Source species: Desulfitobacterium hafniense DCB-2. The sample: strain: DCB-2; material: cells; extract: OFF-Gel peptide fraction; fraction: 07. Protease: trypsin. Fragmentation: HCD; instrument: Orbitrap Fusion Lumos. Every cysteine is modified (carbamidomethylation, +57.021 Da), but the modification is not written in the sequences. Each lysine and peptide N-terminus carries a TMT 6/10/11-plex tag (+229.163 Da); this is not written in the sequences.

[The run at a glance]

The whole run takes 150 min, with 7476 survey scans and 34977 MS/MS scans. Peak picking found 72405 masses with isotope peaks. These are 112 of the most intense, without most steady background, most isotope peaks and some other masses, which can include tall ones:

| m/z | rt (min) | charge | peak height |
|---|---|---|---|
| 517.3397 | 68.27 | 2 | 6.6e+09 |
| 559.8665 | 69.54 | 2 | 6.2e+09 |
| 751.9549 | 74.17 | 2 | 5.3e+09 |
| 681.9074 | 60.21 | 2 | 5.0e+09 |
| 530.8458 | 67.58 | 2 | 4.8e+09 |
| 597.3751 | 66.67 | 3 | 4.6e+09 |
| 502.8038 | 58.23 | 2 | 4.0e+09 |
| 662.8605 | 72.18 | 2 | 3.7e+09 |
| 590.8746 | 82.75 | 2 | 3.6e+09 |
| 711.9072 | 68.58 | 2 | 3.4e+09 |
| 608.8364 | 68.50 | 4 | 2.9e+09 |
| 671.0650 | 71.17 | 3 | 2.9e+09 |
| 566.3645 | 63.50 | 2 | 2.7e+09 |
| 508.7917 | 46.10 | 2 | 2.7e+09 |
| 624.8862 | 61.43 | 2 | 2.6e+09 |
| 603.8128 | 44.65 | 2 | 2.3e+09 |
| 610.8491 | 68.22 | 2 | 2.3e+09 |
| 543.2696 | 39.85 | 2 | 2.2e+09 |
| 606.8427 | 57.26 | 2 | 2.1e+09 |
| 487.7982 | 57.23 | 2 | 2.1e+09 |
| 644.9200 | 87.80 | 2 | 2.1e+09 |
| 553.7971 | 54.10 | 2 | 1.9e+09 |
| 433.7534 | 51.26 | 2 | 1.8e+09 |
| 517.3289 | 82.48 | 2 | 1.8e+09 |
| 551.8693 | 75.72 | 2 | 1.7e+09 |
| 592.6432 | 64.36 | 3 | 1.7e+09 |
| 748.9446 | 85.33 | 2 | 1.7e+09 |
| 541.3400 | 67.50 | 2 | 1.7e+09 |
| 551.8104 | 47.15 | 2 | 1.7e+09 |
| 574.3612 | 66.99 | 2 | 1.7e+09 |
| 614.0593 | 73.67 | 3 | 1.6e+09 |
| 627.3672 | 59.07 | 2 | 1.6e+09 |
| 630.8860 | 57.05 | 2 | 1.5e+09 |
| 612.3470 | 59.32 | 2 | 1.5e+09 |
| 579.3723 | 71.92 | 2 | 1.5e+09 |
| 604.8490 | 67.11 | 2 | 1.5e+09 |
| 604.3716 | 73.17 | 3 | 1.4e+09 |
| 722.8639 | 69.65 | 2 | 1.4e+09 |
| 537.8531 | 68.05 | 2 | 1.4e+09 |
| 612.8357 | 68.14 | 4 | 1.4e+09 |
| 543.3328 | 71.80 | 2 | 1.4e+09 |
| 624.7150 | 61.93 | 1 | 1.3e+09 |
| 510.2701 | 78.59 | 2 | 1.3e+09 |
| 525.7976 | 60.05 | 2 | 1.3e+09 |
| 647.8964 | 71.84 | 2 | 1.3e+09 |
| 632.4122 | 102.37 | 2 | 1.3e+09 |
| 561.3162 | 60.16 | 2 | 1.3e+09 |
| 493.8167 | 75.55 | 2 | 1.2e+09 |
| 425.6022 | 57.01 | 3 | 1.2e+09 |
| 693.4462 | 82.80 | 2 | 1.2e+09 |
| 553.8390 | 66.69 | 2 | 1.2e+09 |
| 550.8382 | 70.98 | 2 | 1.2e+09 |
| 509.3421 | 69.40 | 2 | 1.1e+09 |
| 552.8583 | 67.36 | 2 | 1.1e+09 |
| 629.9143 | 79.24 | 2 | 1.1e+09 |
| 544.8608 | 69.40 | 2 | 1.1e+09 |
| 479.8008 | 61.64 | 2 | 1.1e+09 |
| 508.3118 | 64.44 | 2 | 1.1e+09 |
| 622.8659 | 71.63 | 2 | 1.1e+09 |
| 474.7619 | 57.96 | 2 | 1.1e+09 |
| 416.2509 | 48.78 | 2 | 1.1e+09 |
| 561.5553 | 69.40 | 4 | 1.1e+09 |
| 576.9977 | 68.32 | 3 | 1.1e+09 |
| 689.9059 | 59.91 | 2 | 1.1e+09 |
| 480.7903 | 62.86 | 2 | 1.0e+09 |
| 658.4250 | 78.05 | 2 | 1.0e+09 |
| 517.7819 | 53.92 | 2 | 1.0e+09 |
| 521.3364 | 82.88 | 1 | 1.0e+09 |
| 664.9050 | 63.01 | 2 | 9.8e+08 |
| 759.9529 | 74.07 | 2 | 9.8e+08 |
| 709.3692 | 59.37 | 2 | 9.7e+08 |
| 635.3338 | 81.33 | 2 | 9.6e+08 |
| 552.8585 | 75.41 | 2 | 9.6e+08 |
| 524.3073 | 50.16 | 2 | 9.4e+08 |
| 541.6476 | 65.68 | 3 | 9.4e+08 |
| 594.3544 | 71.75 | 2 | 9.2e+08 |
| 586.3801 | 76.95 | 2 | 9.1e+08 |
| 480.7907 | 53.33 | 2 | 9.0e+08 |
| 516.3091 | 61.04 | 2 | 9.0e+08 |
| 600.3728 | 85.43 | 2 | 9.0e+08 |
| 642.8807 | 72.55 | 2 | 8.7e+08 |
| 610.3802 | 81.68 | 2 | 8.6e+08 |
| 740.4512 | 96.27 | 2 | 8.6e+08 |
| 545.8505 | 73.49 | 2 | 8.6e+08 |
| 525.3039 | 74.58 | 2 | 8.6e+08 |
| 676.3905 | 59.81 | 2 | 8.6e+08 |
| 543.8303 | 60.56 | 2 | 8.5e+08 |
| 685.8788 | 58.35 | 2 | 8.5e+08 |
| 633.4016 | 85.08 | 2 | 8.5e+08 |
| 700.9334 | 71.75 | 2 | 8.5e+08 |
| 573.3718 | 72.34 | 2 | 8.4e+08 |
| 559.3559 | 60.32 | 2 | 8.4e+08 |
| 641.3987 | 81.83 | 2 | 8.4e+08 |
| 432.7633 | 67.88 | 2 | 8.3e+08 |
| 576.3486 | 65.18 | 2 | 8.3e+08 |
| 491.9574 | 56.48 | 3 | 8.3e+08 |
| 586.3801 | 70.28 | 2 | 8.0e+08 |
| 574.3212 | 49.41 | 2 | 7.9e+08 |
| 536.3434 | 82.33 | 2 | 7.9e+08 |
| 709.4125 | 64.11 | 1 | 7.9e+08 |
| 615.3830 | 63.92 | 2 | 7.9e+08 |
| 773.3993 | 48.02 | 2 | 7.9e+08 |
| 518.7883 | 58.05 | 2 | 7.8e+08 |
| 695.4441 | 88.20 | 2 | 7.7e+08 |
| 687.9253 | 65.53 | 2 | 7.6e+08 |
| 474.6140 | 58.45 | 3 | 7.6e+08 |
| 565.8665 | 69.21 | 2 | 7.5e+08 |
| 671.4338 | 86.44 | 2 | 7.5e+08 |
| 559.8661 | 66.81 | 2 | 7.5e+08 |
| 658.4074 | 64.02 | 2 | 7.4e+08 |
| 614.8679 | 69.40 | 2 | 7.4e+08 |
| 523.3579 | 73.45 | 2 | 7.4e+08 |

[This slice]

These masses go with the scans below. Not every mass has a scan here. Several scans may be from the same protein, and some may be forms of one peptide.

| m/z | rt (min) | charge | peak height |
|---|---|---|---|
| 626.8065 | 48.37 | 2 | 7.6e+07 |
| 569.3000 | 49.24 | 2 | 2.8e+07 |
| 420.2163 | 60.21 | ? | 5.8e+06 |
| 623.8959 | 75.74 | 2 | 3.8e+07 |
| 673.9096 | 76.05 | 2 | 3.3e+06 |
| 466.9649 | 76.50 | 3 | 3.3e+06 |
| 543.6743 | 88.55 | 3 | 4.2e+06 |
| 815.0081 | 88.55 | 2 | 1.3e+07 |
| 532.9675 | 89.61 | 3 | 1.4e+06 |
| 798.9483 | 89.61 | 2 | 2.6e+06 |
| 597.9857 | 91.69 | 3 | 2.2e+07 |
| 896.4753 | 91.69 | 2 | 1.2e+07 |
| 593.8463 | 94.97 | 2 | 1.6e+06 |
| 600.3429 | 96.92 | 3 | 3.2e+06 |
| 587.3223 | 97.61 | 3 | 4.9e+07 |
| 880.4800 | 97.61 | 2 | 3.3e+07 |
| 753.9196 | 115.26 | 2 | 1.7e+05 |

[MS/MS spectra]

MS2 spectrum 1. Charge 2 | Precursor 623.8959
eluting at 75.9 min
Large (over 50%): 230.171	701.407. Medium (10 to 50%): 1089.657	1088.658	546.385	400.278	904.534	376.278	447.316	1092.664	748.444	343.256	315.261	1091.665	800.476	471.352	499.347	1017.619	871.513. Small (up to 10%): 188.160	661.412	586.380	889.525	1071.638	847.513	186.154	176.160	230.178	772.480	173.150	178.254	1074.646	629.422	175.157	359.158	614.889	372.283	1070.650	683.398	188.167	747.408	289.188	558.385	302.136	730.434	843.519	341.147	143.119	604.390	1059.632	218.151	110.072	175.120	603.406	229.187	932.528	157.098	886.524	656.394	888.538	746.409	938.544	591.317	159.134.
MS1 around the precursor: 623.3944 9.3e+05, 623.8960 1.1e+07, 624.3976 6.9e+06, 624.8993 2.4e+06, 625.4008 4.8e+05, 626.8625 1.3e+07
Peak annotations: y1 +K (376.278), y2 +A (447.316), y3 +V (546.385), y4 +D (661.412), y5 +S (748.444), y6 +V (847.513), y7 +G (904.534), b1 +L (343.256), b2 +G (400.278), b3 +V (499.347), b4 +S (586.380), b5 +D (701.407), b6 +V (800.476), b7 +A (871.513), y5-H2O (730.434), y7-H2O (886.524), b5-H2O (683.398), a1 (315.261), a2 (372.283), a3 (471.352), a4 (558.385), a6 (772.480), a7 (843.519), p-H2O^2+ (614.889), GV internal (157.098), VSD internal (302.136), GVSD internal (359.158), cleaved tag (230.171)
Suggested sequence: LGVSDVAK
Probability correct: 99%
From: Fructose-1,6-bisphosphatase (Dhaf_4837, B8FZ80)

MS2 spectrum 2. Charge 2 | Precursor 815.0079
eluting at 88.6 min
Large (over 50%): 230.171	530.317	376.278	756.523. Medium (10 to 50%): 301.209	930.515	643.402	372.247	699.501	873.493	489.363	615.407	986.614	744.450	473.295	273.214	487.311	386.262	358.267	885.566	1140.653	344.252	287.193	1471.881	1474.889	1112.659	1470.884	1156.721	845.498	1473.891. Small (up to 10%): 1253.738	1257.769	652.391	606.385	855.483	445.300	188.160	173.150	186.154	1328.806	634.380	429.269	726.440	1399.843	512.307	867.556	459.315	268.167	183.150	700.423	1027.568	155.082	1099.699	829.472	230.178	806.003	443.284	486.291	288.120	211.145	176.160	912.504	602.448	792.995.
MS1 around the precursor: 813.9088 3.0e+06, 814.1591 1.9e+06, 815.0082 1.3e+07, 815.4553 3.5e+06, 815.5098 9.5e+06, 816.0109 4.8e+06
Peak annotations: y1 +K (376.278), y2 +L (489.363), y3 +L (602.448), y4 +P (699.501), y5 +G (756.523), y6 +E (885.566), y6^2+ (443.284), y7 +T (986.614), y8 +I (1099.699), y9 +G (1156.721), y10 +T (1257.769), y11 +A (1328.806), b1 +A (301.209), b2 +A (372.247), b3 +T (473.295), b4 +G (530.317), b5 +I (643.402), b6 +T (744.450), b7 +E (873.493), b8 +G (930.515), b9 +P (1027.568), b10 +L (1140.653), b11 +L (1253.738), y1-H2O (358.267), y6-H2O (867.556), b4-H2O (512.307), b6-H2O (726.440), b7-H2O (855.483), b8-H2O (912.504), a1 (273.214), a2 (344.252), a3 (445.300), a5 (615.407), a7 (845.498), a10 (1112.659), p-H2O^2+ (806.003), GP internal (155.082), PL-CO internal (183.150), PL internal (211.145), GPL internal (268.167), TEG internal (288.120), cleaved tag (230.171)
Suggested sequence: AATGITEGPLLK
Probability correct: 99%
From: Fructose-1,6-bisphosphatase (Dhaf_4837, B8FZ80)

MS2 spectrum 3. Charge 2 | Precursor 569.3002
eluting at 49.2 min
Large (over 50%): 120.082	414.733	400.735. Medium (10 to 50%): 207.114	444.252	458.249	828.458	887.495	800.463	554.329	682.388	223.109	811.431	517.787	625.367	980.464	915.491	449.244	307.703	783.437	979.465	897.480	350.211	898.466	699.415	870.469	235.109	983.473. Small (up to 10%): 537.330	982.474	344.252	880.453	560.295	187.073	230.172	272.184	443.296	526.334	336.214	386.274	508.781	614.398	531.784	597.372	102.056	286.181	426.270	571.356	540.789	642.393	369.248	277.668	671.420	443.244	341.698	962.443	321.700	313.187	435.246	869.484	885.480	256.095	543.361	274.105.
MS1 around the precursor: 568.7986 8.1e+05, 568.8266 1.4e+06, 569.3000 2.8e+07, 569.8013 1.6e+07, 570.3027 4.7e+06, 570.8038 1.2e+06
Peak annotations: y2 +FG (223.109), b1 +R (386.274), b2 +G (443.296), b3 +Q (571.356), b4 +A (642.393), b4^2+ (321.700), b5 +G (699.415), b5^2+ (350.211), b6 +E (828.458), b6^2+ (414.733), b7 +S (915.491), b7^2+ (458.249), b8^2+ +F (531.784), b2-NH3 (426.270), b3-NH3 (554.329), b4-NH3 (625.367), b4-NH3^2+ (313.187), b5-NH3 (682.388), b5-NH3^2+ (341.698), b6-NH3 (811.431), b7-H2O (897.480), b7-NH3 (898.466), b7-H2O^2+ (449.244), a3 (543.361), a4 (614.398), a5 (671.420), a6 (800.463), a7 (887.495), p-H2O^2+ (560.295), GE internal (187.073), SF-CO internal (207.114), SF internal (235.109), GES-H2O internal (256.095), GES internal (274.105), immonium E (102.056), immonium F (120.082), cleaved tag (230.172)
Suggested sequence: RGQAGESFG
Probability correct: 99%
From: Methionyl-tRNA formyltransferase (fmt, B8FS80)

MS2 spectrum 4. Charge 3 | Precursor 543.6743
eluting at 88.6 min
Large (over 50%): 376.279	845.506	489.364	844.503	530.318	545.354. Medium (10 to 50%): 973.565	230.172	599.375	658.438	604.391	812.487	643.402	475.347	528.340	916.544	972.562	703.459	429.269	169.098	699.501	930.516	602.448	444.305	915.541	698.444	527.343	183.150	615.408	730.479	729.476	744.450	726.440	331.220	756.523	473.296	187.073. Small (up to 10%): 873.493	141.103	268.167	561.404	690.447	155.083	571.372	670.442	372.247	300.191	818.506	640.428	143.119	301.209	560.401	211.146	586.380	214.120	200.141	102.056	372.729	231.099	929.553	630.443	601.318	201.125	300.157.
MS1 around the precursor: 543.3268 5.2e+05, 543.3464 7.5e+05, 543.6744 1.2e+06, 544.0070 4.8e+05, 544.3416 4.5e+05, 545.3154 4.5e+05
The same neutral mass as scan 2, at another charge and at about the same time. Shared peaks include that scan's b6, b7, b8, y1, y2, y3, y4 and y5.
Peak annotations: y1 +K (376.279), y2 +L (489.364), y3 +L (602.448), y4 +P (699.501), y5 +G (756.523), b1 +A (301.209), b2 +A (372.247), b3 +T (473.296), b4 +G (530.318), b5 +I (643.402), b6 +T (744.450), b7 +E (873.493), b8 +G (930.516), b6-H2O (726.440), a5 (615.408), GPL internal (268.167), immonium E (102.056), cleaved tag (230.172)
Suggested sequence: AATGITEGPLLK
Probability correct: 99%
From: Fructose-1,6-bisphosphatase (Dhaf_4837, B8FZ80)

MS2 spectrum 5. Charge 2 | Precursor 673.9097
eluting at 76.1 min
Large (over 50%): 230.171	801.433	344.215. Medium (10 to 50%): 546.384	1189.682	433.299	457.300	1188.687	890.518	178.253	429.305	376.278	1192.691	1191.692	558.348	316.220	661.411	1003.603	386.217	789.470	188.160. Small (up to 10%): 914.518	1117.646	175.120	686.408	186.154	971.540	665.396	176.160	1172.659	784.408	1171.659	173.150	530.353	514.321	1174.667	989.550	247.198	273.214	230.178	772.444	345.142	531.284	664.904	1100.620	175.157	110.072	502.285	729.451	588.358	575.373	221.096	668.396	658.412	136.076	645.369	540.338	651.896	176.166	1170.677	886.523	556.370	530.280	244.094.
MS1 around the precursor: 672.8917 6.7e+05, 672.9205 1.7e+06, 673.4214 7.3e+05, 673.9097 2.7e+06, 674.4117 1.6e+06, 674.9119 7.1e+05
Peak annotations: y1 +K (376.278), y2 +G (433.299), y3 +L (546.384), y4 +D (661.411), y5 +Q (789.470), y6 +T (890.518), y7 +L (1003.603), b1 +N (344.215), b2 +L (457.300), b3 +T (558.348), b4 +Q (686.408), b5 +D (801.433), b6 +L (914.518), b7 +G (971.540), y5-NH3 (772.444), b3-H2O (540.338), b4-H2O (668.396), b5-NH3 (784.408), a1 (316.220), a2 (429.305), a3 (530.353), a4 (658.412), a6 (886.523), p-H2O^2+ (664.904), p-NH3^2+ (665.396), QD internal (244.094), TQD internal (345.142), cleaved tag (230.171)
Suggested sequence: NLTQDLGK
Probability correct: 99%
From: Aldo/keto reductase (Dhaf_2587, B8FVA5)

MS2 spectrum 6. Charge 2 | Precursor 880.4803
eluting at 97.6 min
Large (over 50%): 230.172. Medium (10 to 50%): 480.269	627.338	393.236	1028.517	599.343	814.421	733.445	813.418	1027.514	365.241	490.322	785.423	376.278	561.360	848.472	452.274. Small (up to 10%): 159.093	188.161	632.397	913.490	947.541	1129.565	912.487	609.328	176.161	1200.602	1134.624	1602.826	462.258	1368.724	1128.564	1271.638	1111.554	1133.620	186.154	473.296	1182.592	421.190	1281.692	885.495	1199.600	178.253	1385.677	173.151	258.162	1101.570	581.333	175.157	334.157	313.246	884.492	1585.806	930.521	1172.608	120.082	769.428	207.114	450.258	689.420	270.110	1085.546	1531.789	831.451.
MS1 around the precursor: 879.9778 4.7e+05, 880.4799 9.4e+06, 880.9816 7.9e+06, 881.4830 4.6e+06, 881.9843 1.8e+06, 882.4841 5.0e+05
Peak annotations: y1 +K (376.278), y2 +N (490.322), y3 +A (561.360), y4 +A (632.397), y5 +T (733.445), y6 +D (848.472), y7 +V (947.541), y8 +W (1133.620), b1 +Y (393.236), b2 +S (480.269), b3 +F (627.338), b4 +W (813.418), b5 +V (912.487), b6 +D (1027.514), b7 +T (1128.564), b8 +A (1199.600), y2-NH3 (473.296), y6-NH3 (831.451), y7-NH3 (930.521), b2-H2O (462.258), b3-H2O (609.328), a1 (365.241), a2 (452.274), a3 (599.343), a4 (785.423), a5 (884.492), FW internal (334.157), SFW internal (421.190), immonium F (120.082), immonium W (159.093), cleaved tag (230.172)
Suggested sequence: YSFWVDTAANK
Probability correct: 99%
From: Large ribosomal subunit protein uL23 (rplW, B8G1W8)

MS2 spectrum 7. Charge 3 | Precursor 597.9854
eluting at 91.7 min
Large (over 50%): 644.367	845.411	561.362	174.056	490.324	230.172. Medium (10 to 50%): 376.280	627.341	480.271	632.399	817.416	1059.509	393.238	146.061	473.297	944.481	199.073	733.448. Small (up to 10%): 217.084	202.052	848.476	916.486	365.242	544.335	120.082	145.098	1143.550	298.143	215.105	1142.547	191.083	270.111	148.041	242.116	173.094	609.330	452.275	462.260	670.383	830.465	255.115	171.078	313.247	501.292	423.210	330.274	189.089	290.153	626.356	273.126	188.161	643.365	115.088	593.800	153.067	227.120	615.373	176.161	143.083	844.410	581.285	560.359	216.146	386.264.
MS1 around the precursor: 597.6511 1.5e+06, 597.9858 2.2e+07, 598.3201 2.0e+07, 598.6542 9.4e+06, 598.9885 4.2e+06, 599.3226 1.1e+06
Relative to scan 6, the neutral mass is about 31.99 Da heavier. Recurring here: scan 6's b2, b3, y1, y2, y3, y4, y5 and y6. Shifted by that mass: scan 6's b4 to 845.411, b5 to 944.481, b6 to 1059.509.
Peak annotations: y1 +K (376.280), y2 +N (490.324), y3 +A (561.362), y4 +A (632.399), y5 +T (733.448), y6 +D (848.476), b1 +Y (393.238), b2 +S (480.271), b3 +F (627.341), b4 +W[Dioxidation] (845.411), b5 +V (944.481), b6 +D (1059.509), y2-NH3 (473.297), y3-NH3 (544.335), y4-NH3 (615.373), y6-H2O (830.465), b2-H2O (462.260), b3-H2O (609.330), b7-H2O (1142.547), a1 (365.242), a2 (452.275), a4 (817.416), a5 (916.486), AA-CO internal (115.088), AA internal (143.083), TA-CO internal (145.098), TA internal (173.094), DT-CO internal (189.089), DT-H2O internal (199.073), VD internal (215.105), DT internal (217.084), immonium F (120.082), cleaved tag (230.172), b7-H2O 13C (1143.550)
Suggested sequence: YSFW[Dioxidation]VDTAANK
Probability correct: 90%
From: Large ribosomal subunit protein uL23 (rplW, B8G1W8)

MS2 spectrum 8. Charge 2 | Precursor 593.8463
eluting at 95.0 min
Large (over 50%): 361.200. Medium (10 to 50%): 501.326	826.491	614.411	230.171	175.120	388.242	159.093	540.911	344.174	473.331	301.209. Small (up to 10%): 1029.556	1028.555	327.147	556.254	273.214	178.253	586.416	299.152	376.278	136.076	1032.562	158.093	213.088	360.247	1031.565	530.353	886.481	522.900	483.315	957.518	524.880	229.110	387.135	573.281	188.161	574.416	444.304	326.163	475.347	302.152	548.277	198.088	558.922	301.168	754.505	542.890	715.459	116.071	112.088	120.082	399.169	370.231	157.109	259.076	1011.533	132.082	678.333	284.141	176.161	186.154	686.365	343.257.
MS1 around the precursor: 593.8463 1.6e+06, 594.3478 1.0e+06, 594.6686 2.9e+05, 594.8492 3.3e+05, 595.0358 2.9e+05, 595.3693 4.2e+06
Peak annotations: y1 +R (175.120), y2 +W (361.200), y4 +PD (573.281), y5 +L (686.365), y7 +SL (886.481), b1 +A (301.209), b2 +S (388.242), b3 +L (501.326), b4 +L (614.411), b6 +PD (826.491), y1-H2O (157.109), y1-NH3 (158.093), y2-NH3 (344.174), y4-NH3 (556.254), b2-H2O (370.231), b3-H2O (483.315), a1 (273.214), a2 (360.247), a3 (473.331), a4 (586.416), PD internal (213.088), PDW internal (399.169), immonium R-NH3 (112.088), immonium W (159.093), cleaved tag (230.171)
Suggested sequence: ASLLPDWR
Probability correct: 99%
From: Methionyl-tRNA formyltransferase (fmt, B8FS80)

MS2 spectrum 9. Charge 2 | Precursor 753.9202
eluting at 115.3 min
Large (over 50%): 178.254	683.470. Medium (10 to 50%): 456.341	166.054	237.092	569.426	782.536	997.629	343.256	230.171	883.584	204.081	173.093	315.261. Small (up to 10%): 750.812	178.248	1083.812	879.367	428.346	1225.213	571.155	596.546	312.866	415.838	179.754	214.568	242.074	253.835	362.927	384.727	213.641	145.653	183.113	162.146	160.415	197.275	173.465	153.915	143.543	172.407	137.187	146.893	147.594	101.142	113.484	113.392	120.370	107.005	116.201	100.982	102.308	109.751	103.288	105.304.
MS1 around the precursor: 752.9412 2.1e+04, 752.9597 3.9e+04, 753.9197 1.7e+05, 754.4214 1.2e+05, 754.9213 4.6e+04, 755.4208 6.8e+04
Peak annotations: y1 +M[Oxidation] (166.054), y2 +A (237.092), b1 +L (343.256), b2 +I (456.341), b3 +I (569.426), b4 +N (683.470), b5 +V (782.536), b6 +T (883.584), b7 +N (997.629), y2-CH4SO (173.093), a1 (315.261), a2 (428.346), cleaved tag (230.171)
Suggested sequence: LIINVTNLCAM[Oxidation]
Probability correct: 99%
From: Lysine 2,3-aminomutase YodO family protein (Dhaf_1337, B8G275)

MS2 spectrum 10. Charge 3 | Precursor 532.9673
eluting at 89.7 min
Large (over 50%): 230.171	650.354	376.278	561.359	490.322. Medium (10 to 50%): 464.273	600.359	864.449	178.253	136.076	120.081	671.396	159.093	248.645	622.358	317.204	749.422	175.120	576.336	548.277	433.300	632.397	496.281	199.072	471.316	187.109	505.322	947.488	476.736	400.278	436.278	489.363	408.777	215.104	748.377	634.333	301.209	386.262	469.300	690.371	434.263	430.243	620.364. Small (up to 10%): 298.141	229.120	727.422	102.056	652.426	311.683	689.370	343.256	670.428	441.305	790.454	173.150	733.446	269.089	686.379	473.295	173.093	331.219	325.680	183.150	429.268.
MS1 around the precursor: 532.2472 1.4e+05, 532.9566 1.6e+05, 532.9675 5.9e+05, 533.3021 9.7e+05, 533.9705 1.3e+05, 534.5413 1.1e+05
Relative to scan 6, this peptide measures about 163.07 Da lighter. Shared peaks include scan 6's y1, y2, y3, y4 and y5. Shifted by that mass: scan 6's b2 to 317.204 (b1 here), b3 to 464.273 (b2 here), b4 to 650.354 (b3 here), b5 to 749.422 (b4 here), b6 to 864.449 (b5 here).
Peak annotations: y1 +K (376.278), y2 +N (490.322), y3 +A (561.359), y4 +A (632.397), y5 +T (733.446), b1 +S (317.204), b2 +F (464.273), b3 +W (650.354), b4 +V (749.422), b5 +D (864.449), y2-NH3 (473.295), b6-H2O (947.488), a2 (436.278), a3 (622.358), TA internal (173.093), VD-CO internal (187.109), VD internal (215.104), immonium F (120.081), immonium W (159.093), cleaved tag (230.171)
Suggested sequence: SFWVDTAANK
Probability correct: 99%
From: Large ribosomal subunit protein uL23 (rplW, B8G1W8)

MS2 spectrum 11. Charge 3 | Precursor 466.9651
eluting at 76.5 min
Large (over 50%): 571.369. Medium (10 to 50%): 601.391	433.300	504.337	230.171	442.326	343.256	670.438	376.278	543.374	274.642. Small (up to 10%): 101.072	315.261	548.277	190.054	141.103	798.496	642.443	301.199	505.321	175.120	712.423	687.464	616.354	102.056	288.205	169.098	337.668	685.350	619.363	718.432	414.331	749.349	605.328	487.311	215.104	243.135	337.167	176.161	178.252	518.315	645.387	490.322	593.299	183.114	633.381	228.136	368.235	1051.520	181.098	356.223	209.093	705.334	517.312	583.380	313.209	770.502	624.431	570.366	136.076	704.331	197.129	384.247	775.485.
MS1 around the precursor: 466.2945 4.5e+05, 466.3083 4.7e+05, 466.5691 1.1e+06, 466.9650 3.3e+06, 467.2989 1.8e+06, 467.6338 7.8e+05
Peak annotations: y1 +K (376.278), y2 +G (433.300), y3 +A (504.337), y4 +P (601.391), y4^2+ (301.199), b1 +I (343.256), b2 +V (442.326), b3 +E (571.369), b4 +V (670.438), b5 +Q (798.496), y3-NH3 (487.311), y4-H2O (583.380), y5-NH3 (712.423), a1 (315.261), a2 (414.331), a3 (543.374), a4 (642.443), a5 (770.502), PA-CO internal (141.103), PA internal (169.098), VQ internal (228.136), immonium Q (101.072), immonium E (102.056), cleaved tag (230.171)
Suggested sequence: IVEVQPAGK
Probability correct: 99%
From: Methionyl-tRNA formyltransferase (fmt, B8FS80)

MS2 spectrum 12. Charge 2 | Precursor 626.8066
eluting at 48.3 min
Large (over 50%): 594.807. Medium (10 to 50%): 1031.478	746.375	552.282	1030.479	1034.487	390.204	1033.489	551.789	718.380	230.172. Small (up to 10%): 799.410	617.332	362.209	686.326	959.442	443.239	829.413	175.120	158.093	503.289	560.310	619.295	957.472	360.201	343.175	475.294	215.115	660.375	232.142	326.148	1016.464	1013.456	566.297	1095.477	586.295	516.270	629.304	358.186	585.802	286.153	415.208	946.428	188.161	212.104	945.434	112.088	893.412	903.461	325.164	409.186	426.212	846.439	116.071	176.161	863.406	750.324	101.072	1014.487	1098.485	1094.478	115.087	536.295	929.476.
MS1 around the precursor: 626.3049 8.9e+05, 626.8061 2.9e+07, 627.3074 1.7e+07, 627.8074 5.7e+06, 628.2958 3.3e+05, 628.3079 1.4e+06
Peak annotations: y1 +R (175.120), y2 +G (232.142), y3 +Q (360.201), y7 (750.324), y8 +L (863.406), b1 +C (390.204), b2 +L (503.289), b3 +G (560.310), b4 +G (617.332), b5 +E (746.375), b6 +M[Oxidation] (893.412), y1-NH3 (158.093), y2-NH3 (215.115), y3-NH3 (343.175), y4-CH4SO (443.239), y6-CH4SO (629.304), y7-CH4SO (686.326), y8-CH4SO (799.410), b6-CH4SO (829.413), b7-CH4SO (957.472), a1 (362.209), a2 (475.294), a5 (718.380), p-CH4SO^2+ (594.807), immonium Q (101.072), immonium R-NH3 (112.088), cleaved tag (230.172)
Suggested sequence: CLGGEM[Oxidation]QGR
Probability correct: 99%
From: Fructose-1,6-bisphosphatase (Dhaf_4837, B8FZ80)

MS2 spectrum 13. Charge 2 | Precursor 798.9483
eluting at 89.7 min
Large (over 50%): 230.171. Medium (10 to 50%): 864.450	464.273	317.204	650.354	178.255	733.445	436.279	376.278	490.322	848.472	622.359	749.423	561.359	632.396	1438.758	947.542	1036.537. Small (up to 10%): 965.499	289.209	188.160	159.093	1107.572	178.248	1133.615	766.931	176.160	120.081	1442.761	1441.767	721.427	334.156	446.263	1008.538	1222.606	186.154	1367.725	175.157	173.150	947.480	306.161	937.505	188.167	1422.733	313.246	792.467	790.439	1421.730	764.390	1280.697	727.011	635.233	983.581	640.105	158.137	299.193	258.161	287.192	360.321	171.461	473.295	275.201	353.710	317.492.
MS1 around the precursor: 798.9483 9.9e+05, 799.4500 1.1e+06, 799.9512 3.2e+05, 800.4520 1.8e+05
Same neutral mass as scan 10, in a different charge state and at about the same time. The peaks in common include that scan's b3, b4, b5, y1, y2, y3, y4 and y5.
Peak annotations: y1 +K (376.278), y2 +N (490.322), y3 +A (561.359), y4 +A (632.396), y5 +T (733.445), y6 +D (848.472), y7 +V (947.542), y8 +W (1133.615), y9 +F (1280.697), b1 +S (317.204), b2 +F (464.273), b3 +W (650.354), b4 +V (749.423), b5 +D (864.450), b6 +T (965.499), b7 +A (1036.537), b8 +A (1107.572), y2-NH3 (473.295), b2-H2O (446.263), b6-H2O (947.480), a1 (289.209), a2 (436.279), a3 (622.359), a4 (721.427), a6 (937.505), a7 (1008.538), p-NH3^2+ (790.439), FW-CO internal (306.161), FW internal (334.156), immonium F (120.081), immonium W (159.093), cleaved tag (230.171)
Suggested sequence: SFWVDTAANK
Probability correct: 99%
From: Large ribosomal subunit protein uL23 (rplW, B8G1W8)

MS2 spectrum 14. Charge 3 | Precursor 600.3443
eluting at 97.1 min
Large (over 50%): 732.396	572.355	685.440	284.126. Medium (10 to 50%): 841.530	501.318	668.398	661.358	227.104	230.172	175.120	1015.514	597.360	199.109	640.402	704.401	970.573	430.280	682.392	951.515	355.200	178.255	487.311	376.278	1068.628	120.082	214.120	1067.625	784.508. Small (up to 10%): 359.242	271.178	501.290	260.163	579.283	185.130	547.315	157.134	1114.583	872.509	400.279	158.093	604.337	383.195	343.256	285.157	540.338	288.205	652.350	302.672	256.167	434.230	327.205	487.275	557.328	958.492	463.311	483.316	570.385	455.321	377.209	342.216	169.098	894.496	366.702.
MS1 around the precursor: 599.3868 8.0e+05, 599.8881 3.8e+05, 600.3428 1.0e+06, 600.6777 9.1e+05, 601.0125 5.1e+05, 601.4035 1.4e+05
Peak annotations: y1 +R (175.120), y2 +L (288.205), y3 +A (359.242), y4 +A (430.280), y5 +A (501.318), y6 +A (572.355), y7 +L (685.440), y8 +V (784.508), y9 +G (841.530), y10 +E (970.573), y11 +P (1067.625), b1 +M[Oxidation] (377.209), b2 +G (434.230), b3 +I (547.315), b4 +G (604.337), b5 +G (661.358), b6 +A (732.396), b8 +PE (958.492), b9 +G (1015.514), b10 +V (1114.583), y1-NH3 (158.093), y2-NH3 (271.178), y3-NH3 (342.216), b3-CH4SO (483.316), b4-CH4SO (540.338), b5-CH4SO (597.360), b6-CH4SO (668.398), b8-CH4SO (894.496), b9-CH4SO (951.515), a6 (704.401), LA-CO internal (157.134), AP internal (169.098), LA internal (185.130), PE-CO internal (199.109), AAA internal (214.120), PE internal (227.104), LAA internal (256.167), PEG internal (284.126), GIGG internal (285.157), LAAA internal (327.205), PEGV internal (383.195), cleaved tag (230.172), y11 13C (1068.628)
Suggested sequence: M[Oxidation]GIGGAPEGVLAAAALR
Probability correct: 99%
From: Fructose-1,6-bisphosphatase (Dhaf_4837, B8FZ80)

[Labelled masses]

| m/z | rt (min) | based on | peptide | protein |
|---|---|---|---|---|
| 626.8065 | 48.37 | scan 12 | CLGGEM[Oxidation]QGR | Fructose-1,6-bisphosphatase (B8FZ80) |
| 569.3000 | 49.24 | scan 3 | RGQAGESFG | fmt |
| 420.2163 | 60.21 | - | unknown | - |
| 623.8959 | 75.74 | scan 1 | LGVSDVAK | Fructose-1,6-bisphosphatase (B8FZ80) |
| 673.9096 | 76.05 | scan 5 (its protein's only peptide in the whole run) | NLTQDLGK | Aldo/keto reductase (B8FVA5) (rests on one peptide) |
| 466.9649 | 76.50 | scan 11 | IVEVQPAGK | fmt |
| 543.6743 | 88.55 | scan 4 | AATGITEGPLLK | Fructose-1,6-bisphosphatase (B8FZ80) |
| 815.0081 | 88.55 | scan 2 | AATGITEGPLLK | Fructose-1,6-bisphosphatase (B8FZ80) |
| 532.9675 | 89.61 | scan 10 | SFWVDTAANK | rplW |
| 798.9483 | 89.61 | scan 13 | SFWVDTAANK | rplW |
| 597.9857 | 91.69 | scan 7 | YSFW[Dioxidation]VDTAANK | rplW |
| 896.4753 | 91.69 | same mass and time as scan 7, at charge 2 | YSFW[Dioxidation]VDTAANK | rplW |
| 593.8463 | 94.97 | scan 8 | ASLLPDWR | fmt |
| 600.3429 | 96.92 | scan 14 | M[Oxidation]GIGGAPEGVLAAAALR | Fructose-1,6-bisphosphatase (B8FZ80) |
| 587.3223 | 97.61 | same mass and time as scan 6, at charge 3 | YSFWVDTAANK | rplW |
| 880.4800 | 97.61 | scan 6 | YSFWVDTAANK | rplW |
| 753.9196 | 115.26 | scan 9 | LIINVTNLCAM[Oxidation] | Lysine 2,3-aminomutase YodO family protein (B8G275) |

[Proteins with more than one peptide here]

- Scans 1, 2, 4, 12 and 14: 4 peptides of Fructose-1,6-bisphosphatase (Dhaf_4837, B8FZ80). These scans cover residues 212-237, 252-259 and 275-286 of its 330 residues.
- Scans 3, 8 and 11: 3 peptides of Methionyl-tRNA formyltransferase (fmt, B8FS80). These scans cover residues 108-115, 291-299 and 312-320 of its 320 residues.
- Scans 6, 7, 10 and 13: 2 peptides of Large ribosomal subunit protein uL23 (rplW, B8G1W8). These scans cover residues 26-36 of its 95 residues.